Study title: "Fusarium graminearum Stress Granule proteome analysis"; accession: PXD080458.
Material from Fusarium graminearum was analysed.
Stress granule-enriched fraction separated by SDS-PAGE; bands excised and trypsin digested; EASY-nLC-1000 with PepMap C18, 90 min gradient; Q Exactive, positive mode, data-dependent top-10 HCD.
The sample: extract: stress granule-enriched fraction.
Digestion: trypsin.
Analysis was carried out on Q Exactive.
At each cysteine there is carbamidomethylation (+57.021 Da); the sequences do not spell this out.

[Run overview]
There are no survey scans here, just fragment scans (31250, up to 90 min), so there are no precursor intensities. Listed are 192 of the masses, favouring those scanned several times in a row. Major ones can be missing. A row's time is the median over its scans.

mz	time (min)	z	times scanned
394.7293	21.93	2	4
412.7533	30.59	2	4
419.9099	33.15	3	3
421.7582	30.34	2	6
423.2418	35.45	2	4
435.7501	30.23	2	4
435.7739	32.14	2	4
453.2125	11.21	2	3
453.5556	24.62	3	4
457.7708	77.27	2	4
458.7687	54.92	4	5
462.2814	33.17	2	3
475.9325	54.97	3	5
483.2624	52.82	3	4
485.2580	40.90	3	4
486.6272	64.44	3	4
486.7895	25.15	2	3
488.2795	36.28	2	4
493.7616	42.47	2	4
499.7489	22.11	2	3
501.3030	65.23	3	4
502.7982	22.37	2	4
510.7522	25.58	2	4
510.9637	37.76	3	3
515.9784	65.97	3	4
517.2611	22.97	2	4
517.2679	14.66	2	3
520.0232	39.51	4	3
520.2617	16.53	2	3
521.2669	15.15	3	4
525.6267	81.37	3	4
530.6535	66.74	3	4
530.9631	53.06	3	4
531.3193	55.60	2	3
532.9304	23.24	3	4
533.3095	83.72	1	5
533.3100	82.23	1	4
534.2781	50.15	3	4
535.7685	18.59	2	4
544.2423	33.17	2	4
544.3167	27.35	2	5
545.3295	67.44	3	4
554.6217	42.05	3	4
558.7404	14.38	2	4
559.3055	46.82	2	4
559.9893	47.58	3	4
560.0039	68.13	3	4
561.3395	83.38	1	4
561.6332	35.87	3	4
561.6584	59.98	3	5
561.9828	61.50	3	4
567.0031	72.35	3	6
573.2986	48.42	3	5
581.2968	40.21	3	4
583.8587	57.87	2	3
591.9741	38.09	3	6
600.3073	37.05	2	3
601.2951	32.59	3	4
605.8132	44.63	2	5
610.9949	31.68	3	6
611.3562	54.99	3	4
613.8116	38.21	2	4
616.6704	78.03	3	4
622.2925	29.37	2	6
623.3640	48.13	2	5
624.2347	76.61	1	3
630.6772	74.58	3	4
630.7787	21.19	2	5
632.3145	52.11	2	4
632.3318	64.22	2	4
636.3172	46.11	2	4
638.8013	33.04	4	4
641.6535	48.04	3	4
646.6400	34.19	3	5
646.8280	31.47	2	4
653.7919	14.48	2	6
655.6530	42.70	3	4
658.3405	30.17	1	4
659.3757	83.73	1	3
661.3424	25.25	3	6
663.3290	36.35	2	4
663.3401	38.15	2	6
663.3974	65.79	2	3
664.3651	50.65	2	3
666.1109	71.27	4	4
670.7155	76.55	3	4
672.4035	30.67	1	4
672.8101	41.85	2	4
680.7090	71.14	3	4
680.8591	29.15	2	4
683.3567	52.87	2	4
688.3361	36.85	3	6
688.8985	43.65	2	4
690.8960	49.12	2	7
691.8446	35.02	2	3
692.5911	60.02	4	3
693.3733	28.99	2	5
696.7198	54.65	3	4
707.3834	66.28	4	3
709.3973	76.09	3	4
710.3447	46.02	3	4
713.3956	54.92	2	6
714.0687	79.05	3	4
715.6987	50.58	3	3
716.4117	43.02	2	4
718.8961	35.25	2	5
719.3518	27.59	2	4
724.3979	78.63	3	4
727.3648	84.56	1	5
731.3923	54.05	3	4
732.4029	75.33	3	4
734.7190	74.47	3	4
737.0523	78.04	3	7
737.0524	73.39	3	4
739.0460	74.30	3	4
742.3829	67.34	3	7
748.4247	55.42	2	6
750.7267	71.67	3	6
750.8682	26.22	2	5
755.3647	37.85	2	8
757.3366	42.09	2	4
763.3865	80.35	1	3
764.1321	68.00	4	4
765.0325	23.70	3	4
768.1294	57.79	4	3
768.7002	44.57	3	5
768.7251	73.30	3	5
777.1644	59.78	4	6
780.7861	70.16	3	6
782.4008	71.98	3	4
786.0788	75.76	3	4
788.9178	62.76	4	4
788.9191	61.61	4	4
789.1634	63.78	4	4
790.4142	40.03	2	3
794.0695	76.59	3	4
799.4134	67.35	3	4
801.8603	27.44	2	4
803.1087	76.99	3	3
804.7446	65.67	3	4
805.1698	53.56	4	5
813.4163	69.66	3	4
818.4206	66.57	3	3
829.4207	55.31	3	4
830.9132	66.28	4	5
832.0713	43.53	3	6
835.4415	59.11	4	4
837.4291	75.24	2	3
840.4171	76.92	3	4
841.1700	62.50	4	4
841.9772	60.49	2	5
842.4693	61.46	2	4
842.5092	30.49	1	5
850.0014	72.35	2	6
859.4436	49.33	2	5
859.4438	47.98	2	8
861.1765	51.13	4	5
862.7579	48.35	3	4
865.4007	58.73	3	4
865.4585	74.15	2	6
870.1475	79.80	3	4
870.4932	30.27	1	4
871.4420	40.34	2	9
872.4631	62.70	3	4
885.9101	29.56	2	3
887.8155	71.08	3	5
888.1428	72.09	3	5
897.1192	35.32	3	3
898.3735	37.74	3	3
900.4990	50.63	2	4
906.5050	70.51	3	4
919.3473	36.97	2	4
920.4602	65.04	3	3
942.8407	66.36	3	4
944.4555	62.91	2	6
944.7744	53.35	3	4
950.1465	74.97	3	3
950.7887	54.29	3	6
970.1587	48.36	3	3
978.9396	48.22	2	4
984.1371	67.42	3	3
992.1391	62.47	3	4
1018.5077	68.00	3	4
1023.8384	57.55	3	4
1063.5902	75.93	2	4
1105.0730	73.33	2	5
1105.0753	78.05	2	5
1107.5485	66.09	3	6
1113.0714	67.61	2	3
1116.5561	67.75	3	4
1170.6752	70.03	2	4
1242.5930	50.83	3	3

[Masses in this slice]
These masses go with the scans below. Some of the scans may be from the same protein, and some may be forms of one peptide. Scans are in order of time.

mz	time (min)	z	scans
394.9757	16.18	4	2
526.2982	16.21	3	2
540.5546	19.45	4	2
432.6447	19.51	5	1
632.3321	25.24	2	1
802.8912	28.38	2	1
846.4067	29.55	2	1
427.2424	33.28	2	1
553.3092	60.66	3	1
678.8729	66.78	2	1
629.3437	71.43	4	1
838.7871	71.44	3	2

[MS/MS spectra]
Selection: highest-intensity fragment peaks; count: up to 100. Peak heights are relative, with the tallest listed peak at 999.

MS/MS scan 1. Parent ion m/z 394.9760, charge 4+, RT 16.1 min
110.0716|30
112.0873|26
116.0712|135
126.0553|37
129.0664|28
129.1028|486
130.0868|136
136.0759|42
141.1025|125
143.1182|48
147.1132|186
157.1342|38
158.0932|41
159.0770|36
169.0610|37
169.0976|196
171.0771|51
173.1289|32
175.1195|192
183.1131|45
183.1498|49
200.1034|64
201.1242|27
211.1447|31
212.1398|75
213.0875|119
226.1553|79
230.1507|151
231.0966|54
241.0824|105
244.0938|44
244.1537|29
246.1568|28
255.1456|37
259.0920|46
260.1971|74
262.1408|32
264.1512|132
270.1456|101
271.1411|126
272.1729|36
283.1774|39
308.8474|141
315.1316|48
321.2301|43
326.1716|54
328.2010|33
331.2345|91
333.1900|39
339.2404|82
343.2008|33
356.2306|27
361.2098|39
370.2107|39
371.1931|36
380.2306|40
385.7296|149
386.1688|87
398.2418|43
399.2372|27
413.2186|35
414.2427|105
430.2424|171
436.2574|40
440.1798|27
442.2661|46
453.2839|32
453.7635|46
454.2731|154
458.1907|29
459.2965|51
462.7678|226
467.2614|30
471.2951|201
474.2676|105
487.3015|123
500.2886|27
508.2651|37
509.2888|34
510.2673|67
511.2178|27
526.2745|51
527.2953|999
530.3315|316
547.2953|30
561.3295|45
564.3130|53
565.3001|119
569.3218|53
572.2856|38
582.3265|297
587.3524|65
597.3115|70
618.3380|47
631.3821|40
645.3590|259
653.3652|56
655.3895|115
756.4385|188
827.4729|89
Fragment ions: 175.1195 [y1 +R], 246.1568 [y2 +A], 333.1900 [y3 +S], 430.2424 [y4 +P], 527.2953 [y5 +P], 264.1512 [y5²⁺], 655.3895 [y6 +K], 328.2010 [y6²⁺], 756.4385 [y7 +T], 827.4729 [y8 +A], 414.2427 [y8²⁺], 462.7678 [y9²⁺ +P], 308.8474 [y9³⁺], 226.1553 [b2 +KP], 339.2404 [b3 +I], 582.3265 [b5 +DQ], 653.3652 [b6 +A], 158.0932 [y1-NH3], 413.2186 [y4-NH3], 509.2888 [y5-H2O], 510.2673 [y5-NH3], 255.1456 [y5-H2O²⁺], 370.2107 [y7-NH3²⁺], 453.7635 [y9-H2O²⁺], 321.2301 [b3-H2O], 436.2574 [b4-H2O], 564.3130 [b5-H2O], 565.3001 [b5-NH3], 141.1025 [internal-AP-CO], 159.0770 [internal-SA], 169.0976 [internal-AP], 183.1498 [internal-PI-CO], 200.1034 [internal-QA], 211.1447 [internal-PI], 212.1398 [internal-TK-H2O], 230.1507 [internal-TK], 244.0938 [internal-DQ], 270.1456 [internal-PAT], 315.1316 [internal-DQA], 326.1716 [internal-PID], 398.2418 [internal-PATK], 112.0873 [immonium R-NH3]
Rank 1: KPIDQAPATKPPSAR
Certainty: secure
Competing matches: nothing close
Protein: Ribosomal protein YmL11, mitochondrial (FUG_LOCUS55406, A0A2H3FNG9, Gibberella zeae)

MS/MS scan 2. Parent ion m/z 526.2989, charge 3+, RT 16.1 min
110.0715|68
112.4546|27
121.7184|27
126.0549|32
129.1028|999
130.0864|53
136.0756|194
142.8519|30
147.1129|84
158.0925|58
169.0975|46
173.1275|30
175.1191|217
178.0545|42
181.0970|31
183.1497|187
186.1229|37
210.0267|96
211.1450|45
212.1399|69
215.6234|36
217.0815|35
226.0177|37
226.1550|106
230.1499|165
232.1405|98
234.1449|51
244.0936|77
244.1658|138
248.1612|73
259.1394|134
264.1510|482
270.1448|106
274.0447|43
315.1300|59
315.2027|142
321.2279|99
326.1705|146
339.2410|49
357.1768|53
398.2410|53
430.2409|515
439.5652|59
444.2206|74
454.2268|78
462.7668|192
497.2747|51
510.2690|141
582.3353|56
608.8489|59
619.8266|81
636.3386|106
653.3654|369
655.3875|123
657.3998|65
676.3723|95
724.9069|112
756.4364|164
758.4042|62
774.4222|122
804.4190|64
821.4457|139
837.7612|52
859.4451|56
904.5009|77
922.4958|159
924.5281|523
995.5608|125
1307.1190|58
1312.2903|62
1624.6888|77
Same neutral mass as scan 1, at another charge and at about the same time. Recurring here: scan 1's b5, b6, y1, y4, y5²⁺, y6, y7 and y9²⁺.
Fragment ions: 175.1191 [y1 +R], 430.2409 [y4 +PSA], 215.6234 [y4²⁺], 264.1510 [y5²⁺ +P], 655.3875 [y6 +K], 756.4364 [y7 +T], 924.5281 [y9 +PA], 462.7668 [y9²⁺], 995.5608 [y10 +A], 619.8266 [y12²⁺ +DQ], 676.3723 [y13²⁺ +I], 724.9069 [y14²⁺ +P], 226.1550 [b2 +KP], 339.2410 [b3 +I], 582.3353 [b5 +DQ], 653.3654 [b6 +A], 821.4457 [b8 +PA], 922.4958 [b9 +T], 158.0925 [y1-NH3], 510.2690 [y5-NH3], 321.2279 [b3-H2O], 636.3386 [b6-NH3], 804.4190 [b8-NH3], 904.5009 [b9-H2O], 169.0975 [internal-AP], 183.1497 [internal-PI-CO], 211.1450 [internal-PI], 212.1399 [internal-TK-H2O], 230.1499 [internal-TK], 244.0936 [internal-DQ], 270.1448 [internal-PAT], 315.1300 [internal-DQA], 326.1705 [internal-PID], 357.1768 [internal-IDQ], 398.2410 [internal-PATK], 454.2268 [internal-PIDQ]
Rank 1: KPIDQAPATKPPSAR
Certainty: secure
Competing matches: nothing close
Protein: Ribosomal protein YmL11, mitochondrial (FUG_LOCUS55406, A0A2H3FNG9, Gibberella zeae)

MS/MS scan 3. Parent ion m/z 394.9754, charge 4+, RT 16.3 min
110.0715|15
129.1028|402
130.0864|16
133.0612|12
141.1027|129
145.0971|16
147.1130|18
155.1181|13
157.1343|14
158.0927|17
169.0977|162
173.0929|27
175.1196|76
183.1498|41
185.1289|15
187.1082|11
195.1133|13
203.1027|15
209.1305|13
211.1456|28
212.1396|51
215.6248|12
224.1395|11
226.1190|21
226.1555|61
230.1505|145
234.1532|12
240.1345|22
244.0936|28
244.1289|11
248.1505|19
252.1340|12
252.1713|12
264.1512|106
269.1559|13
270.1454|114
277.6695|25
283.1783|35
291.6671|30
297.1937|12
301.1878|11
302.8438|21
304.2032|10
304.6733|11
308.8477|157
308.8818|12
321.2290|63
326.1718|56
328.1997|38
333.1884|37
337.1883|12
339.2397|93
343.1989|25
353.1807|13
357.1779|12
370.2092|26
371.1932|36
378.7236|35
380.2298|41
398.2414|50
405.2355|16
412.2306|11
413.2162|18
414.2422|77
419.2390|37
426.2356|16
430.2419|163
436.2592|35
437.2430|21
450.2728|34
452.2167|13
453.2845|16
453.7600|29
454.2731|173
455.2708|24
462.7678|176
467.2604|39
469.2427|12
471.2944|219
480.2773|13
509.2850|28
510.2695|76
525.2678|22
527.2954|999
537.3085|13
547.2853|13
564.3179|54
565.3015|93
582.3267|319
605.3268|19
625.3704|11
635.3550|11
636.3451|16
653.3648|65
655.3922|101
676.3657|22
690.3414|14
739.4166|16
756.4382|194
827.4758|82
Same neutral mass as scan 2, at another charge and at about the same time. Recurring here: scan 2's y1, y4, y4²⁺, y5²⁺, y6, y7, y9²⁺ and y13²⁺.
Fragment ions: 175.1196 [y1 +R], 333.1884 [y3 +SA], 430.2419 [y4 +P], 215.6248 [y4²⁺], 527.2954 [y5 +P], 264.1512 [y5²⁺], 655.3922 [y6 +K], 328.1997 [y6²⁺], 756.4382 [y7 +T], 378.7236 [y7²⁺], 827.4758 [y8 +A], 414.2422 [y8²⁺], 462.7678 [y9²⁺ +P], 308.8477 [y9³⁺], 676.3657 [y13²⁺], 226.1555 [b2 +KP], 339.2397 [b3 +I], 582.3267 [b5 +DQ], 291.6671 [b5²⁺], 653.3648 [b6 +A], 158.0927 [y1-NH3], 412.2306 [y4-H2O], 413.2162 [y4-NH3], 509.2850 [y5-H2O], 510.2695 [y5-NH3], 739.4166 [y7-NH3], 370.2092 [y7-NH3²⁺], 405.2355 [y8-H2O²⁺], 453.7600 [y9-H2O²⁺], 209.1305 [b2-NH3], 321.2290 [b3-H2O], 436.2592 [b4-H2O], 437.2430 [b4-NH3], 564.3179 [b5-H2O], 565.3015 [b5-NH3], 635.3550 [b6-H2O], 625.3704 [a6], 141.1027 [internal-AP-CO], 145.0971 [internal-AT-CO], 169.0977 [internal-AP], 173.0929 [internal-AT], 183.1498 [internal-PI-CO], 195.1133 [internal-PP], 211.1456 [internal-PI], 212.1396 [internal-TK-H2O], 230.1505 [internal-TK], 240.1345 [internal-APA], 244.0936 [internal-DQ], 252.1340 [internal-PAT-H2O], 270.1454 [internal-PAT], 283.1783 [internal-ATK-H2O], 301.1878 [internal-ATK], 326.1718 [internal-PID], 353.1807 [internal-PPSA], 357.1779 [internal-IDQ], 398.2414 [internal-PATK], 525.2678 [internal-PIDQA]
Rank 1: KPIDQAPATKPPSAR
Certainty: secure
Competing matches: nothing close
Protein: Ribosomal protein YmL11, mitochondrial (FUG_LOCUS55406, A0A2H3FNG9, Gibberella zeae)

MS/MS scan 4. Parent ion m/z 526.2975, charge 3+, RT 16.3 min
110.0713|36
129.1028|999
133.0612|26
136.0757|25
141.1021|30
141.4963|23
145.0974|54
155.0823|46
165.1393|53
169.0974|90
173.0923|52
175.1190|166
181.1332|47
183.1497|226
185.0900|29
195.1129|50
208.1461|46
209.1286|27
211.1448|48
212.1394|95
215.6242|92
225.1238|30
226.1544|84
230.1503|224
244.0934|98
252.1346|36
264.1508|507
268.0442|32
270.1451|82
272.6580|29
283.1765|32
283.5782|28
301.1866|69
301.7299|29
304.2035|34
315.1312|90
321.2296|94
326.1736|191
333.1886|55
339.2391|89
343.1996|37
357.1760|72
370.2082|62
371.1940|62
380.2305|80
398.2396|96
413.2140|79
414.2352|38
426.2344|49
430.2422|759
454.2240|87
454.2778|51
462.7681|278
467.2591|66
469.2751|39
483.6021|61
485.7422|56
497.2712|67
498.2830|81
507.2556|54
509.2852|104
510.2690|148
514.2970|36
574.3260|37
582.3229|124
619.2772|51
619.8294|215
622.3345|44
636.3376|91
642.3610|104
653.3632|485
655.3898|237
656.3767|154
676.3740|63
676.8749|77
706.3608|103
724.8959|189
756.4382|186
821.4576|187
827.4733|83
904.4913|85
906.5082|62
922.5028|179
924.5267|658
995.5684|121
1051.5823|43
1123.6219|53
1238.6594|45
The same neutral mass as scan 3, in a different charge state and at about the same time. Recurring here: that scan's y4, y4²⁺, y5²⁺, y6, y7, y8, y9²⁺ and y13²⁺.
Fragment ions: 175.1190 [y1 +R], 333.1886 [y3 +SA], 430.2422 [y4 +P], 215.6242 [y4²⁺], 264.1508 [y5²⁺ +P], 655.3898 [y6 +K], 756.4382 [y7 +T], 827.4733 [y8 +A], 924.5267 [y9 +P], 462.7681 [y9²⁺], 995.5684 [y10 +A], 498.2830 [y10²⁺], 1123.6219 [y11 +Q], 1238.6594 [y12 +D], 619.8294 [y12²⁺], 676.3740 [y13²⁺ +I], 724.8959 [y14²⁺ +P], 483.6021 [y14³⁺], 226.1544 [b2 +KP], 339.2391 [b3 +I], 582.3229 [b5 +DQ], 653.3632 [b6 +A], 821.4576 [b8 +PA], 922.5028 [b9 +T], 574.3260 [b11²⁺ +KP], 413.2140 [y4-NH3], 509.2852 [y5-H2O], 510.2690 [y5-NH3], 370.2082 [y7-NH3²⁺], 906.5082 [y9-H2O], 208.1461 [b2-H2O], 209.1286 [b2-NH3], 321.2296 [b3-H2O], 636.3376 [b6-NH3], 904.4913 [b9-H2O], 141.1021 [internal-AP-CO], 145.0974 [internal-AT-CO], 155.0823 [internal-AT-H2O], 169.0974 [internal-AP], 173.0923 [internal-AT], 183.1497 [internal-PI-CO], 195.1129 [internal-PP], 211.1448 [internal-PI], 212.1394 [internal-TK-H2O], 230.1503 [internal-TK], 244.0934 [internal-DQ], 252.1346 [internal-PAT-H2O], 270.1451 [internal-PAT], 283.1765 [internal-ATK-H2O], 301.1866 [internal-ATK], 315.1312 [internal-DQA], 326.1736 [internal-PID], 357.1760 [internal-IDQ], 398.2396 [internal-PATK], 676.8749 [y13²⁺ M+1]
Rank 1: KPIDQAPATKPPSAR
Certainty: secure
Competing matches: nothing close
Protein: Ribosomal protein YmL11, mitochondrial (FUG_LOCUS55406, A0A2H3FNG9, Gibberella zeae)

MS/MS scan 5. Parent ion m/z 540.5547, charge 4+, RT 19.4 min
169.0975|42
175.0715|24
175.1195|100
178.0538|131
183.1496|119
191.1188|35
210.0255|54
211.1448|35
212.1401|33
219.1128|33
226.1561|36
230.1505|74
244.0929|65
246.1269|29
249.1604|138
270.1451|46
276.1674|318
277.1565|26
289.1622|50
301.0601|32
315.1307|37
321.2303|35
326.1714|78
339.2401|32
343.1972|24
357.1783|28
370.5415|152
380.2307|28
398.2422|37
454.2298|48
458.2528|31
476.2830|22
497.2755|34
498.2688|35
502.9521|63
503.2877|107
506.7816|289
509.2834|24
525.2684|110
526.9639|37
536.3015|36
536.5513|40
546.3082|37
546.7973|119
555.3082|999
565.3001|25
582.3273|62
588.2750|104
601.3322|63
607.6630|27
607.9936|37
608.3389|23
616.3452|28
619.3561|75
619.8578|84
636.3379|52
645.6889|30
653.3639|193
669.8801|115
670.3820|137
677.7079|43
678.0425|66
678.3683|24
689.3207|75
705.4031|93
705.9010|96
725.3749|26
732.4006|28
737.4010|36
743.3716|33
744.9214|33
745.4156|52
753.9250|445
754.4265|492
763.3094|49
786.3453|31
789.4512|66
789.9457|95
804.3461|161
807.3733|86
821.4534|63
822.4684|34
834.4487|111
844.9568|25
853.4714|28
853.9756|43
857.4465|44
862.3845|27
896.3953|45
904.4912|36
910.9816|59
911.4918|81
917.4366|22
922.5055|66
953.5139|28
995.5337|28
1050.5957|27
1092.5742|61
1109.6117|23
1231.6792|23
Relative to scan 1, the neutral mass is about 582.31 Da heavier. The peaks in common include that scan's b2, b3, b5, b6 and y1. Moved by the same mass, divided by the ion's charge: that scan's y5 to 1109.6117 (y10 here), y5²⁺ to 555.3082 (y10²⁺ here), y6²⁺ to 619.3561 (y11²⁺ here), y8²⁺ to 705.4031 (y13²⁺ here), y9²⁺ to 753.9250 (y14²⁺ here).
Fragment ions: 175.1195 [y1 +R], 276.1674 [y2 +T], 601.3322 [y5 +PVE], 458.2528 [y8²⁺ +SAR], 506.7816 [y9²⁺ +P], 1109.6117 [y10 +P], 555.3082 [y10²⁺], 370.5415 [y10³⁺], 619.3561 [y11²⁺ +K], 669.8801 [y12²⁺ +T], 705.4031 [y13²⁺ +A], 753.9250 [y14²⁺ +P], 502.9521 [y14³⁺], 789.4512 [y15²⁺ +A], 853.4714 [y16²⁺ +Q], 910.9816 [y17²⁺ +D], 607.6630 [y17³⁺], 677.7079 [y19³⁺ +PI], 226.1561 [b2 +KP], 339.2401 [b3 +I], 582.3273 [b5 +DQ], 653.3639 [b6 +A], 821.4534 [b8 +PA], 922.5055 [b9 +T], 1050.5957 [b10 +K], 995.5337 [y9-NH3], 498.2688 [y9-NH3²⁺], 1092.5742 [y10-NH3], 546.3082 [y10-H2O²⁺], 546.7973 [y10-NH3²⁺], 744.9214 [y14-H2O²⁺], 745.4156 [y14-NH3²⁺], 844.9568 [y16-NH3²⁺], 321.2303 [b3-H2O], 565.3001 [b5-NH3], 636.3379 [b6-NH3], 732.4006 [b7-H2O], 904.4912 [b9-H2O], 536.3015 [precursor-NH3⁴⁺], 169.0975 [internal-AP], 183.1496 [internal-PI-CO], 211.1448 [internal-PI], 212.1401 [internal-TK-H2O], 230.1505 [internal-TK], 244.0929 [internal-DQ], 270.1451 [internal-PAT], 315.1307 [internal-DQA], 326.1714 [internal-PID], 357.1783 [internal-IDQ], 398.2422 [internal-PATK], 454.2298 [internal-PIDQ], 509.2834 [internal-PPSAR], 525.2684 [internal-PIDQA], 503.2877 [y14³⁺ M+1], 536.5513 [precursor-NH3⁴⁺ M+1], 607.9936 [y17³⁺ M+1], 619.8578 [y11²⁺ M+1], 670.3820 [y12²⁺ M+1], 678.0425 [y19³⁺ M+1], 705.9010 [y13²⁺ M+1], 754.4265 [y14²⁺ M+1], 789.9457 [y15²⁺ M+1], 853.9756 [y16²⁺ M+1]
Rank 1: KPIDQAPATKPPSARPVETR
Certainty: secure
Competing matches: nothing close
Protein: Ribosomal protein YmL11, mitochondrial (FUG_LOCUS55406, A0A2H3FNG9, Gibberella zeae)

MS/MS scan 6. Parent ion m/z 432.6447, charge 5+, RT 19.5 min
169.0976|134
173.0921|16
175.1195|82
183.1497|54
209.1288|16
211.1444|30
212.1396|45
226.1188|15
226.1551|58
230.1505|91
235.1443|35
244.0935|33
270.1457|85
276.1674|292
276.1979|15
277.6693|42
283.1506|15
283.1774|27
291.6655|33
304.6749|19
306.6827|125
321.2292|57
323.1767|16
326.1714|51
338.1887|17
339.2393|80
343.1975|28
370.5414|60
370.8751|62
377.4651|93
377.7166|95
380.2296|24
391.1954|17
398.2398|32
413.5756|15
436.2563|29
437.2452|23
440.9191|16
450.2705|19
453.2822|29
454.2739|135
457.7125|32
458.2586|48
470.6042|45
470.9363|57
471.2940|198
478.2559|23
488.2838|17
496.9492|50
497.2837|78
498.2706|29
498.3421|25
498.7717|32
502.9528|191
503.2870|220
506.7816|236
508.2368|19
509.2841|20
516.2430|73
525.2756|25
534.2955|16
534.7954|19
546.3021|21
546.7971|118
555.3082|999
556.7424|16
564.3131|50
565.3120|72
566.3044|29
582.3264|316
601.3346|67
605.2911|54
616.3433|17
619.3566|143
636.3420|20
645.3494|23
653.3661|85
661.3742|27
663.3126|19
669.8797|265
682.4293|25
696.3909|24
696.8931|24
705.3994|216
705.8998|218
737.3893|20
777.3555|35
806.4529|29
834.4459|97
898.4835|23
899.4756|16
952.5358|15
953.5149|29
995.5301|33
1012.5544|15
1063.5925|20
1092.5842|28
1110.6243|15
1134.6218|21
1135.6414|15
The same neutral mass as scan 5, in a different charge state and at about the same time. Recurring here: that scan's y8²⁺, y9²⁺, y10²⁺, y10³⁺, y11²⁺, y12²⁺, y13²⁺ and y14³⁺.
Fragment ions: 175.1195 [y1 +R], 276.1674 [y2 +T], 601.3346 [y5 +PVE], 458.2586 [y8²⁺ +SAR], 1012.5544 [y9 +P], 506.7816 [y9²⁺], 338.1887 [y9³⁺], 555.3082 [y10²⁺ +P], 370.5414 [y10³⁺], 619.3566 [y11²⁺ +K], 669.8797 [y12²⁺ +T], 705.3994 [y13²⁺ +A], 470.6042 [y13³⁺], 502.9528 [y14³⁺ +P], 645.3494 [y18³⁺], 226.1551 [b2 +KP], 339.2393 [b3 +I], 454.2739 [b4 +D], 582.3264 [b5 +Q], 291.6655 [b5²⁺], 653.3661 [b6 +A], 898.4835 [y8-NH3], 995.5301 [y9-NH3], 498.2706 [y9-NH3²⁺], 1092.5842 [y10-NH3], 546.3021 [y10-H2O²⁺], 546.7971 [y10-NH3²⁺], 661.3742 [y12-NH3²⁺], 696.3909 [y13-H2O²⁺], 696.8931 [y13-NH3²⁺], 209.1288 [b2-NH3], 321.2292 [b3-H2O], 436.2563 [b4-H2O], 437.2452 [b4-NH3], 564.3131 [b5-H2O], 283.1506 [b5-NH3²⁺], 636.3420 [b6-NH3], 169.0976 [internal-AP], 173.0921 [internal-AT], 183.1497 [internal-PI-CO], 211.1444 [internal-PI], 212.1396 [internal-TK-H2O], 230.1505 [internal-TK], 244.0935 [internal-DQ], 270.1457 [internal-PAT], 326.1714 [internal-PID], 398.2398 [internal-PATK], 509.2841 [internal-PPSAR], 370.8751 [y10³⁺ M+1], 470.9363 [y13³⁺ M+1], 498.7717 [y9-NH3²⁺ M+1], 503.2870 [y14³⁺ M+1], 705.8998 [y13²⁺ M+1]
Rank 1: KPIDQAPATKPPSARPVETR
Certainty: secure
Competing matches: nothing close
Protein: Ribosomal protein YmL11, mitochondrial (FUG_LOCUS55406, A0A2H3FNG9, Gibberella zeae)

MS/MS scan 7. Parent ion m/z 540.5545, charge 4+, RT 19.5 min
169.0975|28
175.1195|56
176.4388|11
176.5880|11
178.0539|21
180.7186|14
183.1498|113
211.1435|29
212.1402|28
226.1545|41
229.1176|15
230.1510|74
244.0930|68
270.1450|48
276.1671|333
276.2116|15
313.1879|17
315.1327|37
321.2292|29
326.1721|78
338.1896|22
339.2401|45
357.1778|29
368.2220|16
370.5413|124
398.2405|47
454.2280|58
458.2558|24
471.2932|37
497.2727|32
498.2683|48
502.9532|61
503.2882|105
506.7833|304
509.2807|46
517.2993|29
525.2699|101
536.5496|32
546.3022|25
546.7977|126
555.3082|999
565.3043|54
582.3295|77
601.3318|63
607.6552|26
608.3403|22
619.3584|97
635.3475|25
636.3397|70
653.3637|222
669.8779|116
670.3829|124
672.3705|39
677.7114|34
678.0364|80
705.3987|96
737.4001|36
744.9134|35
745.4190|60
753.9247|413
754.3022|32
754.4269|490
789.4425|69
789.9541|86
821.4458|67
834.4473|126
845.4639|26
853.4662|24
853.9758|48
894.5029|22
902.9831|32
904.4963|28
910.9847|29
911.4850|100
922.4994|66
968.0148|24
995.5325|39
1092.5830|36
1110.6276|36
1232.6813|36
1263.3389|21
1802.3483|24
The same precursor as scan 5 and at about the same time. Shared peaks include that scan's y13²⁺, y14²⁺, y14³⁺, y15²⁺, y16²⁺, y17²⁺, y17³⁺ and y19³⁺.
Fragment ions: 175.1195 [y1 +R], 276.1671 [y2 +T], 601.3318 [y5 +PVE], 458.2558 [y8²⁺ +SAR], 506.7833 [y9²⁺ +P], 338.1896 [y9³⁺], 555.3082 [y10²⁺ +P], 370.5413 [y10³⁺], 619.3584 [y11²⁺ +K], 669.8779 [y12²⁺ +T], 705.3987 [y13²⁺ +A], 753.9247 [y14²⁺ +P], 502.9532 [y14³⁺], 789.4425 [y15²⁺ +A], 853.4662 [y16²⁺ +Q], 910.9847 [y17²⁺ +D], 607.6552 [y17³⁺], 677.7114 [y19³⁺ +PI], 226.1545 [b2 +KP], 339.2401 [b3 +I], 582.3295 [b5 +DQ], 653.3637 [b6 +A], 821.4458 [b8 +PA], 922.4994 [b9 +T], 995.5325 [y9-NH3], 498.2683 [y9-NH3²⁺], 1092.5830 [y10-NH3], 546.3022 [y10-H2O²⁺], 546.7977 [y10-NH3²⁺], 744.9134 [y14-H2O²⁺], 745.4190 [y14-NH3²⁺], 321.2292 [b3-H2O], 565.3043 [b5-NH3], 635.3475 [b6-H2O], 636.3397 [b6-NH3], 904.4963 [b9-H2O], 894.5029 [a9], 169.0975 [internal-AP], 183.1498 [internal-PI-CO], 211.1435 [internal-PI], 212.1402 [internal-TK-H2O], 229.1176 [internal-ID], 230.1510 [internal-TK], 244.0930 [internal-DQ], 270.1450 [internal-PAT], 315.1327 [internal-DQA], 326.1721 [internal-PID], 357.1778 [internal-IDQ], 398.2405 [internal-PATK], 454.2280 [internal-PIDQ], 509.2807 [internal-PPSAR], 525.2699 [internal-PIDQA], 503.2882 [y14³⁺ M+1], 670.3829 [y12²⁺ M+1], 754.4269 [y14²⁺ M+1]
Rank 1: KPIDQAPATKPPSARPVETR
Certainty: secure
Competing matches: nothing close
Protein: Ribosomal protein YmL11, mitochondrial (FUG_LOCUS55406, A0A2H3FNG9, Gibberella zeae)

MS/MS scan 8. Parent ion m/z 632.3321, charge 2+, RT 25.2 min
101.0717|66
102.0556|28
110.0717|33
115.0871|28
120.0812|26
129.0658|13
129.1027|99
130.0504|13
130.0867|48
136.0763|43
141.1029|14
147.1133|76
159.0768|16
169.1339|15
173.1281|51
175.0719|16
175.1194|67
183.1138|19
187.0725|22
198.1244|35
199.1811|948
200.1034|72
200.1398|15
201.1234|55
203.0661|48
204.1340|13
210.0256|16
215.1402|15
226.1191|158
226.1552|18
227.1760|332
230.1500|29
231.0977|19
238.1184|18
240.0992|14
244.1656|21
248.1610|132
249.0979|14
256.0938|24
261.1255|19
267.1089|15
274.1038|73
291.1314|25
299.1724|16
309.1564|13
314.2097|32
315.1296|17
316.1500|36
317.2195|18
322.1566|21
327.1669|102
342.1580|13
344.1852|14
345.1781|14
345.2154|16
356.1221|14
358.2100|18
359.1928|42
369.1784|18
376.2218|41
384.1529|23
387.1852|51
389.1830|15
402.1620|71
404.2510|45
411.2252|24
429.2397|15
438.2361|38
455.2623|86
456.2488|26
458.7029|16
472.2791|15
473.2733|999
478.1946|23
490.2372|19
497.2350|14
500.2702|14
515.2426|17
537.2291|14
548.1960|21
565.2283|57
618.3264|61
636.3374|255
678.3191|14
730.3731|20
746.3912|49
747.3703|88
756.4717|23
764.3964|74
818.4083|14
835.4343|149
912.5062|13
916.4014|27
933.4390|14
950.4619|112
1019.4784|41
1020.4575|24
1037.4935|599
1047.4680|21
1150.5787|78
Fragment ions: 147.1133 [y1 +K], 248.1610 [y2 +T], 376.2218 [y3 +Q], 473.2733 [y4 +P], 636.3374 [y5 +Y], 764.3964 [y6 +Q], 835.4343 [y7 +A], 950.4619 [y8 +D], 1037.4935 [y9 +S], 1150.5787 [y10 +L], 227.1760 [b2 +IL], 314.2097 [b3 +S], 429.2397 [b4 +D], 500.2702 [b5 +A], 129.1027 [y1-H2O], 130.0867 [y1-NH3], 230.1500 [y2-H2O], 358.2100 [y3-H2O], 359.1928 [y3-NH3], 455.2623 [y4-H2O], 456.2488 [y4-NH3], 618.3264 [y5-H2O], 746.3912 [y6-H2O], 747.3703 [y6-NH3], 818.4083 [y7-NH3], 933.4390 [y8-NH3], 1019.4784 [y9-H2O], 1020.4575 [y9-NH3], 411.2252 [b4-H2O], 199.1811 [a2], 472.2791 [a5], 159.0768 [internal-DA-CO], 173.1281 [internal-LS-CO], 175.0719 [internal-SD-CO], 183.1138 [internal-LS-H2O], 187.0725 [internal-DA], 198.1244 [internal-PQ-CO], 200.1034 [internal-AQ], 201.1234 [internal-LS], 203.0661 [internal-SD], 226.1191 [internal-PQ], 256.0938 [internal-SDA-H2O], 261.1255 [internal-YP], 274.1038 [internal-SDA], 309.1564 [internal-PQT-H2O], 315.1296 [internal-DAQ], 316.1500 [internal-LSD], 327.1669 [internal-PQT], 389.1830 [internal-QYP], 402.1620 [internal-SDAQ], 478.1946 [internal-DAQY], 101.0717 [immonium Q], 136.0763 [immonium Y]
Rank 1: ILSDAQYPQTK
Certainty: secure
Competing matches: nothing close
Protein: Importin N-terminal domain-containing protein (FUG_LOCUS562340, A0A2H3HG09, Gibberella zeae)

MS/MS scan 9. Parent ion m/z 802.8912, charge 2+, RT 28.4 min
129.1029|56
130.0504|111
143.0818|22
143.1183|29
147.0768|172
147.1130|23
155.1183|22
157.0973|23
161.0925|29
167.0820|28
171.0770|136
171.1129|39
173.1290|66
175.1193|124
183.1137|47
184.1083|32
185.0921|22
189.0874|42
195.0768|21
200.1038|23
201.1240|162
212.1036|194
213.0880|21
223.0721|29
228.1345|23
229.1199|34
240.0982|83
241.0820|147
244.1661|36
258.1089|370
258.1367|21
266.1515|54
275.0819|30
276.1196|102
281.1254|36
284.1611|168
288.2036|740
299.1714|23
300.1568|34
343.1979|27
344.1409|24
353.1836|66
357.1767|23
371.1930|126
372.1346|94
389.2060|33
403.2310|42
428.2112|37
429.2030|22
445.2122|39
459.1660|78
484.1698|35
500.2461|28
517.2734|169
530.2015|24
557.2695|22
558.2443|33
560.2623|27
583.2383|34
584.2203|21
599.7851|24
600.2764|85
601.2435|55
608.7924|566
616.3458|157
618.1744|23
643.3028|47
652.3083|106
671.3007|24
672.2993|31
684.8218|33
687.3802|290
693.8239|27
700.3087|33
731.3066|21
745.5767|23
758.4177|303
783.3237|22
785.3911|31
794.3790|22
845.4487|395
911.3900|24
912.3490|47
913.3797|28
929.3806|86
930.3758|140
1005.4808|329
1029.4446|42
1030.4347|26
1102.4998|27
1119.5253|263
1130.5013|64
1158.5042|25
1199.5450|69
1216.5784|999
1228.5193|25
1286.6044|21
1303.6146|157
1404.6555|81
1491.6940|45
Fragment ions: 175.1193 [y1 +R], 288.2036 [y2 +I], 403.2310 [y3 +D], 517.2734 [y4 +N], 616.3458 [y5 +V], 687.3802 [y6 +A], 758.4177 [y7 +A], 845.4487 [y8 +S], 1005.4808 [y9 +C], 1119.5253 [y10 +N], 560.2623 [y10²⁺], 1216.5784 [y11 +P], 608.7924 [y11²⁺], 1303.6146 [y12 +S], 652.3083 [y12²⁺], 1404.6555 [y13 +T], 1491.6940 [y14 +S], 201.1240 [b2 +IS], 389.2060 [b4 +TS], 500.2461 [y4-NH3], 1102.4998 [y10-NH3], 1199.5450 [y11-NH3], 599.7851 [y11-H2O²⁺], 600.2764 [y11-NH3²⁺], 643.3028 [y12-H2O²⁺], 693.8239 [y13-H2O²⁺], 183.1137 [b2-H2O], 284.1611 [b3-H2O], 371.1930 [b4-H2O], 173.1290 [a2], 794.3790 [precursor-NH3²⁺], 143.0818 [internal-AA], 143.1183 [internal-AV-CO], 157.0973 [internal-SP-CO], 161.0925 [internal-ST-CO], 167.0820 [internal-SP-H2O], 171.0770 [internal-ST-H2O], 171.1129 [internal-AV], 184.1083 [internal-PN-CO], 185.0921 [internal-SP], 189.0874 [internal-ST], 212.1036 [internal-PN], 229.1199 [internal-DI], 258.1089 [internal-STS-H2O], 275.0819 [internal-NC], 276.1196 [internal-STS], 372.1346 [internal-PNC], 459.1660 [internal-SPNC], 530.2015 [internal-PNCSA], 601.2435 [internal-PNCSAA]
Rank 1: ISTSPNCSAAVNDIR
Certainty: secure
Competing matches: nothing close
Protein: Ribosomal protein YmL11, mitochondrial (FUG_LOCUS55406, A0A2H3FNG9, Gibberella zeae)

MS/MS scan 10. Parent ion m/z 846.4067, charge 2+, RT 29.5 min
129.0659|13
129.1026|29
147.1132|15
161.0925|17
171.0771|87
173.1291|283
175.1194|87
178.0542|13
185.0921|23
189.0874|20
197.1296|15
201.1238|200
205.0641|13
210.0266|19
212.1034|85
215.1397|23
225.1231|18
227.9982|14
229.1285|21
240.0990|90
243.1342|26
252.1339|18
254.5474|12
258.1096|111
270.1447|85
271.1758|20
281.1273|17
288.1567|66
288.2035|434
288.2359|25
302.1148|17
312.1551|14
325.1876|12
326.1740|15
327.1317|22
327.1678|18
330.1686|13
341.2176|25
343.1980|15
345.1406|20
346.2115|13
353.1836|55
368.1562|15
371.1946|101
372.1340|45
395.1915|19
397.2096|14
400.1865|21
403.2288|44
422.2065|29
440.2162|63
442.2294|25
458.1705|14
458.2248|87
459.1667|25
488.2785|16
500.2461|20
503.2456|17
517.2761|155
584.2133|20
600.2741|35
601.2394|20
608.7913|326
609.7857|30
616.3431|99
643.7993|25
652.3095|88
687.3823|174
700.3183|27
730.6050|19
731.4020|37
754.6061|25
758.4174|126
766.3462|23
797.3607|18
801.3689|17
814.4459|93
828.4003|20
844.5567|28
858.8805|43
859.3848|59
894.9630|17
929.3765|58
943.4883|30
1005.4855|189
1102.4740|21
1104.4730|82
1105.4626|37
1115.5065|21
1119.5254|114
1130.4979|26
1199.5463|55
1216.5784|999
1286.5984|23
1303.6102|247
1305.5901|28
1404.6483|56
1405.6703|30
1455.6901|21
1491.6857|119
Against scan 9, the neutral mass is about 87.03 Da heavier. The peaks in common include scan 9's y9, y10, y11, y11²⁺, y12, y12²⁺, y13 and y14. Moved by the same mass: that scan's b2 to 288.1567 (b3 here).
Fragment ions: 175.1194 [y1 +R], 288.2035 [y2 +I], 403.2288 [y3 +D], 517.2761 [y4 +N], 616.3431 [y5 +V], 687.3823 [y6 +A], 758.4174 [y7 +A], 1005.4855 [y9 +CS], 503.2456 [y9²⁺], 1119.5254 [y10 +N], 1216.5784 [y11 +P], 608.7913 [y11²⁺], 1303.6102 [y12 +S], 652.3095 [y12²⁺], 1404.6483 [y13 +T], 1491.6857 [y14 +S], 201.1238 [b2 +SI], 288.1567 [b3 +S], 271.1758 [y2-NH3], 500.2461 [y4-NH3], 1199.5463 [y11-NH3], 600.2741 [y11-NH3²⁺], 643.7993 [y12-NH3²⁺], 270.1447 [b3-H2O], 371.1946 [b4-H2O], 458.2248 [b5-H2O], 173.1291 [a2], 161.0925 [internal-ST-CO], 171.0771 [internal-ST-H2O], 185.0921 [internal-SP], 189.0874 [internal-ST], 212.1034 [internal-PN], 372.1340 [internal-PNC], 400.1865 [internal-TSPN], 442.2294 [internal-VNDI], 459.1667 [internal-SPNC], 601.2394 [internal-PNCSAA]
Rank 1: SISTSPNCSAAVNDIR
Certainty: secure
Competing matches: nothing close
Protein: Ribosomal protein YmL11, mitochondrial (FUG_LOCUS55406, A0A2H3FNG9, Gibberella zeae)

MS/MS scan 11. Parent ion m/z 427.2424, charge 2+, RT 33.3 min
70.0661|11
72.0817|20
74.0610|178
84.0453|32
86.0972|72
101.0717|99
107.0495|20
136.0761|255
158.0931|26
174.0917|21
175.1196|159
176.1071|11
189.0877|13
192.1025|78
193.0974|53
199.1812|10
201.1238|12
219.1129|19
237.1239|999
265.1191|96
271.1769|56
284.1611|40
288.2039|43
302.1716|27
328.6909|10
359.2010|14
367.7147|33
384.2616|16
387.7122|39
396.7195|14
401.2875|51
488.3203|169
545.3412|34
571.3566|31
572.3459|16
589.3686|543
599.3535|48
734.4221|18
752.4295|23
Fragment ions: 175.1196 [y1 +R], 288.2039 [y2 +L], 401.2875 [y3 +L], 488.3203 [y4 +S], 589.3686 [y5 +T], 752.4295 [y6 +Y], 265.1191 [b2 +TY], 158.0931 [y1-NH3], 271.1769 [y2-NH3], 384.2616 [y3-NH3], 571.3566 [y5-H2O], 572.3459 [y5-NH3], 734.4221 [y6-H2O], 367.7147 [y6-H2O²⁺], 74.0610 [a1], 237.1239 [a2], 189.0877 [internal-TS], 201.1238 [internal-SL], 284.1611 [internal-TSL-H2O], 302.1716 [internal-TSL], 86.0972 [immonium L/I], 136.0761 [immonium Y]
Rank 1: TYTSLLR
Certainty: secure
Competing matches: nothing close
Protein: Ribosomal protein YmL11, mitochondrial (FUG_LOCUS55406, A0A2H3FNG9, Gibberella zeae)

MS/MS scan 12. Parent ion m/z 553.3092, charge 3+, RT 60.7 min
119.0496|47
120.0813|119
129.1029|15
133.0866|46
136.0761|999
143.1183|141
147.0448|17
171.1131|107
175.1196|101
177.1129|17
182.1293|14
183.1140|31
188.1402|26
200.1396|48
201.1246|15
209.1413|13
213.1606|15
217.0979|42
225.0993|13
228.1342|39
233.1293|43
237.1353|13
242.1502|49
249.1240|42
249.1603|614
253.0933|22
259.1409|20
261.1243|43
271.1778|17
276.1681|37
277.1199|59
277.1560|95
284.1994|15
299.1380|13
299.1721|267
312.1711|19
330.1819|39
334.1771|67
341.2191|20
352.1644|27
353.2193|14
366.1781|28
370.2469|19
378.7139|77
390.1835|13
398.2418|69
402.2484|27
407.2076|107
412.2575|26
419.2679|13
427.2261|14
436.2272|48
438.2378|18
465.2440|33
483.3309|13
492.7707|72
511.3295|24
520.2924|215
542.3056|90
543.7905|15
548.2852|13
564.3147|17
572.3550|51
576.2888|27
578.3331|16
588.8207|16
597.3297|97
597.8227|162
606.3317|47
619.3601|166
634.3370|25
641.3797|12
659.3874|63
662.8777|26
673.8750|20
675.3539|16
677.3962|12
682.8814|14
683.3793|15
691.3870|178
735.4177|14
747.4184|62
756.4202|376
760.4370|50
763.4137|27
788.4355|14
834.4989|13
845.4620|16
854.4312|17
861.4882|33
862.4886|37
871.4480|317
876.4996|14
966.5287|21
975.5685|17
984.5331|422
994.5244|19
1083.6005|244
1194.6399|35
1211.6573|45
Fragment ions: 175.1196 [y1 +R], 276.1681 [y2 +T], 407.2076 [y3 +M], 520.2924 [y4 +I], 619.3601 [y5 +V], 756.4202 [y6 +H], 378.7139 [y6²⁺], 871.4480 [y7 +D], 436.2272 [y7²⁺], 984.5331 [y8 +L], 492.7707 [y8²⁺], 1083.6005 [y9 +V], 542.3056 [y9²⁺], 1211.6573 [y10 +Q], 606.3317 [y10²⁺], 662.8777 [y11²⁺ +L], 691.3870 [y12²⁺ +G], 277.1560 [b2 +YL], 334.1771 [b3 +G], 390.1835 [y3-NH3], 427.2261 [y7-H2O²⁺], 966.5287 [y8-H2O], 1194.6399 [y10-NH3], 597.3297 [y10-H2O²⁺], 597.8227 [y10-NH3²⁺], 682.8814 [b12-H2O²⁺], 249.1603 [a2], 143.1183 [internal-LG-CO], 171.1131 [internal-LG], 200.1396 [internal-QV-CO], 209.1413 [internal-HV-CO], 213.1606 [internal-VL], 225.0993 [internal-DH-CO], 228.1342 [internal-QV], 237.1353 [internal-HV], 242.1502 [internal-LQ], 253.0933 [internal-DH], 284.1994 [internal-LGL], 299.1721 [internal-GLQ], 341.2191 [internal-LQV], 352.1644 [internal-DHV], 366.1781 [internal-LDH], 398.2418 [internal-GLQV], 412.2575 [internal-LGLQ], 465.2440 [internal-VLDH], 136.0761 [immonium Y], 683.3793 [b12-H2O²⁺ M+1]
Rank 1: YLGLQVLDHVIMTR
Certainty: secure
Competing matches: nothing close
Protein: Importin N-terminal domain-containing protein (FUG_LOCUS562340, A0A2H3HG09, Gibberella zeae)

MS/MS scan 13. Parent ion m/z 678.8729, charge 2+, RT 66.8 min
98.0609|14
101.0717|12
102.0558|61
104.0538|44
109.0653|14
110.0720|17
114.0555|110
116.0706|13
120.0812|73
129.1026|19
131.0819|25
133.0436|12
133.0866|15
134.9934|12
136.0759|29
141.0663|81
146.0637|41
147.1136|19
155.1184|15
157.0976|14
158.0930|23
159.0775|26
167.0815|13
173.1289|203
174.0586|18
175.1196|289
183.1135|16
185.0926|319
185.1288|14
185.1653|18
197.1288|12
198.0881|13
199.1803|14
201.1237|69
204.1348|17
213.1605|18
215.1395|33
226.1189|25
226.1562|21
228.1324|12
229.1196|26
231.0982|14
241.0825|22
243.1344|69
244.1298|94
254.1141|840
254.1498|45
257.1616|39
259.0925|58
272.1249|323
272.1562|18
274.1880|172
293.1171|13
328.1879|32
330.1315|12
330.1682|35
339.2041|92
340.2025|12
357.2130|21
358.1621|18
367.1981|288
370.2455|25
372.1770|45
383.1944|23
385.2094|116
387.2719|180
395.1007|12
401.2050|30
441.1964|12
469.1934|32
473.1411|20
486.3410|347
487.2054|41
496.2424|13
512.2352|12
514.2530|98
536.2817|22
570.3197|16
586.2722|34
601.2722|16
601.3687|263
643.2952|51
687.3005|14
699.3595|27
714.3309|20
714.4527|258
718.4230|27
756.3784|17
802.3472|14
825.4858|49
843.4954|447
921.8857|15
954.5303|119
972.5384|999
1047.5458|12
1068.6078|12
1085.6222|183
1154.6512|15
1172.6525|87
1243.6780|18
Fragment ions: 175.1196 [y1 +R], 274.1880 [y2 +V], 387.2719 [y3 +L], 486.3410 [y4 +V], 601.3687 [y5 +D], 714.4527 [y6 +L], 843.4954 [y7 +E], 972.5384 [y8 +E], 1085.6222 [y9 +I], 1172.6525 [y10 +S], 114.0555 [b1 +[+42.0106]-A], 185.0926 [b2 +A], 272.1249 [b3 +S], 385.2094 [b4 +I], 514.2530 [b5 +E], 643.2952 [b6 +E], 756.3784 [b7 +L], 158.0930 [y1-NH3], 257.1616 [y2-NH3], 370.2455 [y3-NH3], 825.4858 [y7-H2O], 954.5303 [y8-H2O], 1154.6512 [y10-H2O], 167.0815 [b2-H2O], 254.1141 [b3-H2O], 367.1981 [b4-H2O], 496.2424 [b5-H2O], 157.0976 [a2], 244.1298 [a3], 357.2130 [a4], 131.0819 [internal-AS-CO], 141.0663 [internal-AS-H2O], 159.0775 [internal-AS], 173.1289 [internal-SI-CO], 183.1135 [internal-SI-H2O], 185.1653 [internal-VL-CO], 201.1237 [internal-SI], 213.1605 [internal-VL], 215.1395 [internal-IE-CO], 229.1196 [internal-LD], 231.0982 [internal-EE-CO], 241.0825 [internal-EE-H2O], 243.1344 [internal-IE], 259.0925 [internal-EE], 328.1879 [internal-LDV], 330.1682 [internal-SIE], 358.1621 [internal-ELD], 372.1770 [internal-IEE], 401.2050 [internal-ASIE], 487.2054 [internal-EELD], 102.0558 [immonium E]
Rank 1: [+42.0106]-AASIEELDVLVR
Certainty: secure
Competing matches: nothing close
Protein: Importin N-terminal domain-containing protein (FUG_LOCUS562340, A0A2H3HG09, Gibberella zeae)

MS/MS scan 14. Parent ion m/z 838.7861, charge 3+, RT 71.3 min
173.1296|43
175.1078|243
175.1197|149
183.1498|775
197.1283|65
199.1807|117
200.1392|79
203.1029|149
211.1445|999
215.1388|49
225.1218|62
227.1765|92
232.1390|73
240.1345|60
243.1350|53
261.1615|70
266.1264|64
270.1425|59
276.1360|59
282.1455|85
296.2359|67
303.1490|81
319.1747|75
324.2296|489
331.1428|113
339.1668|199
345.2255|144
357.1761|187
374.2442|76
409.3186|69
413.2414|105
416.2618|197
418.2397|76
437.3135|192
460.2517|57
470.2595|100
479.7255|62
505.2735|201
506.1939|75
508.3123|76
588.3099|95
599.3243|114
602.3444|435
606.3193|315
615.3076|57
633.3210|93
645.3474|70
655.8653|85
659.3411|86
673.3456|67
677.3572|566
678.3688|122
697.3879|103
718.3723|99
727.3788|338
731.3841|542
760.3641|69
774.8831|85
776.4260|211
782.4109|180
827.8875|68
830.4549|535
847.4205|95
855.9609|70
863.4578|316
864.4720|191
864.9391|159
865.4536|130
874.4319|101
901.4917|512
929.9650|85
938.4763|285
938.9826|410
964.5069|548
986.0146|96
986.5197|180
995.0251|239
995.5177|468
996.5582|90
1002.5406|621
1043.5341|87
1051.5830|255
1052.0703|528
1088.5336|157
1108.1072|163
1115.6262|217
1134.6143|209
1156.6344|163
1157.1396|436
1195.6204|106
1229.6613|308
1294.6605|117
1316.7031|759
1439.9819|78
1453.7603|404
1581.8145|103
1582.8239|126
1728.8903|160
Fragment ions: 175.1197 [y1 +R], 345.2255 [y3 +AV], 416.2618 [y4 +A], 602.3444 [y5 +W], 731.3841 [y6 +E], 830.4549 [y7 +V], 901.4917 [y8 +A], 1002.5406 [y9 +T], 1115.6262 [y10 +L], 1229.6613 [y11 +N], 1316.7031 [y12 +S], 1453.7603 [y13 +H], 727.3788 [y13²⁺], 1581.8145 [y14 +Q], 1728.8903 [y15 +F], 864.9391 [y15²⁺], 938.4763 [y16²⁺ +F], 995.0251 [y17²⁺ +L], 1108.1072 [y19²⁺ +LI], 1156.6344 [y20²⁺ +P], 203.1029 [b2 +TT], 413.2414 [b4 +PL], 718.3723 [y13-H2O²⁺], 782.4109 [y14-H2O²⁺], 929.9650 [y16-NH3²⁺], 986.0146 [y17-H2O²⁺], 986.5197 [y17-NH3²⁺], 282.1455 [b3-H2O], 508.3123 [b5-H2O], 175.1078 [a2], 183.1498 [internal-PL-CO], 197.1283 [internal-LT-H2O], 199.1807 [internal-LI-CO], 211.1445 [internal-PL], 215.1388 [internal-LT], 227.1765 [internal-LI], 261.1615 [internal-LF], 266.1264 [internal-QH], 276.1360 [internal-FQ], 324.2296 [internal-PLI], 374.2442 [internal-ILF], 437.3135 [internal-PLIL], 938.9826 [y16²⁺ M+1], 1157.1396 [y20²⁺ M+1], 1582.8239 [y14 M+1]
Rank 1: TTPLILFFQHSNLTAVEWAAVR
Certainty: secure
Competing matches: nothing close
Protein: Ribosomal protein YmL11, mitochondrial (FUG_LOCUS55406, A0A2H3FNG9, Gibberella zeae)

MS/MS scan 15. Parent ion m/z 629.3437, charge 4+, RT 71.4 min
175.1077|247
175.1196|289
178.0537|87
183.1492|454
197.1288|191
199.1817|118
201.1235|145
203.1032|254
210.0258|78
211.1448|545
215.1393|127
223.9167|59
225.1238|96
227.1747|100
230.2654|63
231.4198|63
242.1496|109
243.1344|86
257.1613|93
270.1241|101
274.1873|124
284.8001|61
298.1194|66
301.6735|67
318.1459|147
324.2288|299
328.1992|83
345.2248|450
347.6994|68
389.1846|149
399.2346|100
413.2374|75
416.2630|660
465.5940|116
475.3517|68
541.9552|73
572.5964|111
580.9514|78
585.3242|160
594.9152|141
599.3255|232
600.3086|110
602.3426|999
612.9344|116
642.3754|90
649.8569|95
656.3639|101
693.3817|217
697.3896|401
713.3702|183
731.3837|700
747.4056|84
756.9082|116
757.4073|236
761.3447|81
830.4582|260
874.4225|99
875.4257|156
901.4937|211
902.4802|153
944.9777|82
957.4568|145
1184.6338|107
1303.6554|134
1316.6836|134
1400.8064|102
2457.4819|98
Same neutral mass as scan 14, at another charge and at about the same time. The peaks in common include scan 14's y1, y3, y4, y5, y6, y7, y8 and y12.
Fragment ions: 175.1196 [y1 +R], 274.1873 [y2 +V], 345.2248 [y3 +A], 416.2630 [y4 +A], 602.3426 [y5 +W], 301.6735 [y5²⁺], 731.3837 [y6 +E], 830.4582 [y7 +V], 901.4937 [y8 +A], 1316.6836 [y12], 203.1032 [b2 +TT], 413.2374 [b4 +PL], 756.9082 [b13²⁺], 257.1613 [y2-NH3], 328.1992 [y3-NH3], 399.2346 [y4-NH3], 585.3242 [y5-NH3], 713.3702 [y6-H2O], 649.8569 [y12-H2O²⁺], 175.1077 [a2], 183.1492 [internal-PL-CO], 197.1288 [internal-LT-H2O], 199.1817 [internal-LI-CO], 211.1448 [internal-PL], 215.1393 [internal-LT], 227.1747 [internal-LI], 242.1496 [internal-AAV], 324.2288 [internal-PLI]
Rank 1: TTPLILFFQHSNLTAVEWAAVR
Certainty: secure
Competing matches: nothing close
Protein: Ribosomal protein YmL11, mitochondrial (FUG_LOCUS55406, A0A2H3FNG9, Gibberella zeae)

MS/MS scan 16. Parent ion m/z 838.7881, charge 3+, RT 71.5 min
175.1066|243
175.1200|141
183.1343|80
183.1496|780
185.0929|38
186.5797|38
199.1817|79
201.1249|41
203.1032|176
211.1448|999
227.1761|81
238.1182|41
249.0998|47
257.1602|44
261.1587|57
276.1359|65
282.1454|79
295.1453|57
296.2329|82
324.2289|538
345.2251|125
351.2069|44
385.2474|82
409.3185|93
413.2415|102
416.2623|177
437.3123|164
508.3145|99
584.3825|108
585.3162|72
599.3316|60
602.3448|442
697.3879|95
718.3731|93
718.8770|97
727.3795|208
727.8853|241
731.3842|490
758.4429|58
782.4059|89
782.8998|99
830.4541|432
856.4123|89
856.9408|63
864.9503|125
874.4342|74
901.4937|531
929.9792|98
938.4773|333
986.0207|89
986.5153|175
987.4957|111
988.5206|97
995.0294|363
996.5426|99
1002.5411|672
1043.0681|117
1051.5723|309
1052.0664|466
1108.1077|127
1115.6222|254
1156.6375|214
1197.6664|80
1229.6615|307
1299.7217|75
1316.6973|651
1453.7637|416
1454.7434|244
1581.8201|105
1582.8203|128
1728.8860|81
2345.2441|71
Same neutral mass as scan 15, at another charge and at about the same time. Shared peaks include that scan's y1, y3, y4, y5, y6, y7, y8 and y12.
Fragment ions: 175.1200 [y1 +R], 345.2251 [y3 +AV], 416.2623 [y4 +A], 602.3448 [y5 +W], 731.3842 [y6 +E], 830.4541 [y7 +V], 901.4937 [y8 +A], 1002.5411 [y9 +T], 1115.6222 [y10 +L], 1229.6615 [y11 +N], 1316.6973 [y12 +S], 1453.7637 [y13 +H], 727.3795 [y13²⁺], 1581.8201 [y14 +Q], 1728.8860 [y15 +F], 864.9503 [y15²⁺], 938.4773 [y16²⁺ +F], 995.0294 [y17²⁺ +L], 1051.5723 [y18²⁺ +I], 1108.1077 [y19²⁺ +L], 1156.6375 [y20²⁺ +P], 203.1032 [b2 +TT], 413.2415 [b4 +PL], 257.1602 [y2-NH3], 585.3162 [y5-NH3], 718.3731 [y13-H2O²⁺], 718.8770 [y13-NH3²⁺], 782.4059 [y14-H2O²⁺], 782.8998 [y14-NH3²⁺], 929.9792 [y16-NH3²⁺], 986.0207 [y17-H2O²⁺], 986.5153 [y17-NH3²⁺], 185.0929 [b2-H2O], 282.1454 [b3-H2O], 508.3145 [b5-H2O], 175.1066 [a2], 385.2474 [a4], 183.1496 [internal-PL-CO], 199.1817 [internal-LI-CO], 211.1448 [internal-PL], 227.1761 [internal-LI], 261.1587 [internal-LF], 276.1359 [internal-FQ], 295.1453 [internal-FF], 324.2289 [internal-PLI], 437.3123 [internal-PLIL], 584.3825 [internal-PLILF], 727.8853 [y13²⁺ M+1], 1052.0664 [y18²⁺ M+1], 1582.8203 [y14 M+1]
Rank 1: TTPLILFFQHSNLTAVEWAAVR
Certainty: secure
Competing matches: nothing close
Protein: Ribosomal protein YmL11, mitochondrial (FUG_LOCUS55406, A0A2H3FNG9, Gibberella zeae)

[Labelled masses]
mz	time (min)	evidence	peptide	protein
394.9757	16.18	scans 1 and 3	KPIDQAPATKPPSAR	Ribosomal protein YmL11, mitochondrial (A0A2H3FNG9)
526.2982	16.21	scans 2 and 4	KPIDQAPATKPPSAR	Ribosomal protein YmL11, mitochondrial (A0A2H3FNG9)
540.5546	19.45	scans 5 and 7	KPIDQAPATKPPSARPVETR	Ribosomal protein YmL11, mitochondrial (A0A2H3FNG9)
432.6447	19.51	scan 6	KPIDQAPATKPPSARPVETR	Ribosomal protein YmL11, mitochondrial (A0A2H3FNG9)
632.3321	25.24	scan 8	ILSDAQYPQTK	Importin N-terminal domain-containing protein (A0A2H3HG09)
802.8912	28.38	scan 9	ISTSPNCSAAVNDIR	Ribosomal protein YmL11, mitochondrial (A0A2H3FNG9)
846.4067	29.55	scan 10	SISTSPNCSAAVNDIR	Ribosomal protein YmL11, mitochondrial (A0A2H3FNG9)
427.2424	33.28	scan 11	TYTSLLR	Ribosomal protein YmL11, mitochondrial (A0A2H3FNG9)
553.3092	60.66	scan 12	YLGLQVLDHVIMTR	Importin N-terminal domain-containing protein (A0A2H3HG09)
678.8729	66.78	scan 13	[+42.0106]-AASIEELDVLVR	Importin N-terminal domain-containing protein (A0A2H3HG09)
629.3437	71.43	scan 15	TTPLILFFQHSNLTAVEWAAVR	Ribosomal protein YmL11, mitochondrial (A0A2H3FNG9)
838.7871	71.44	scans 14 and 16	TTPLILFFQHSNLTAVEWAAVR	Ribosomal protein YmL11, mitochondrial (A0A2H3FNG9)

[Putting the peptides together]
- Scans 1, 2, 3, 4, 5, 6, 7, 9, 10, 11, 14, 15 and 16: 6 peptides of Ribosomal protein YmL11, mitochondrial (FUG_LOCUS55406, A0A2H3FNG9, Gibberella zeae). These scans cover residues 33-68 and 75-103 of its 333 residues.
- Scans 8, 12 and 13: 3 peptides of Importin N-terminal domain-containing protein (FUG_LOCUS562340, A0A2H3HG09, Gibberella zeae). These scans cover residues 2-13 and 46-70 of its 1079 residues.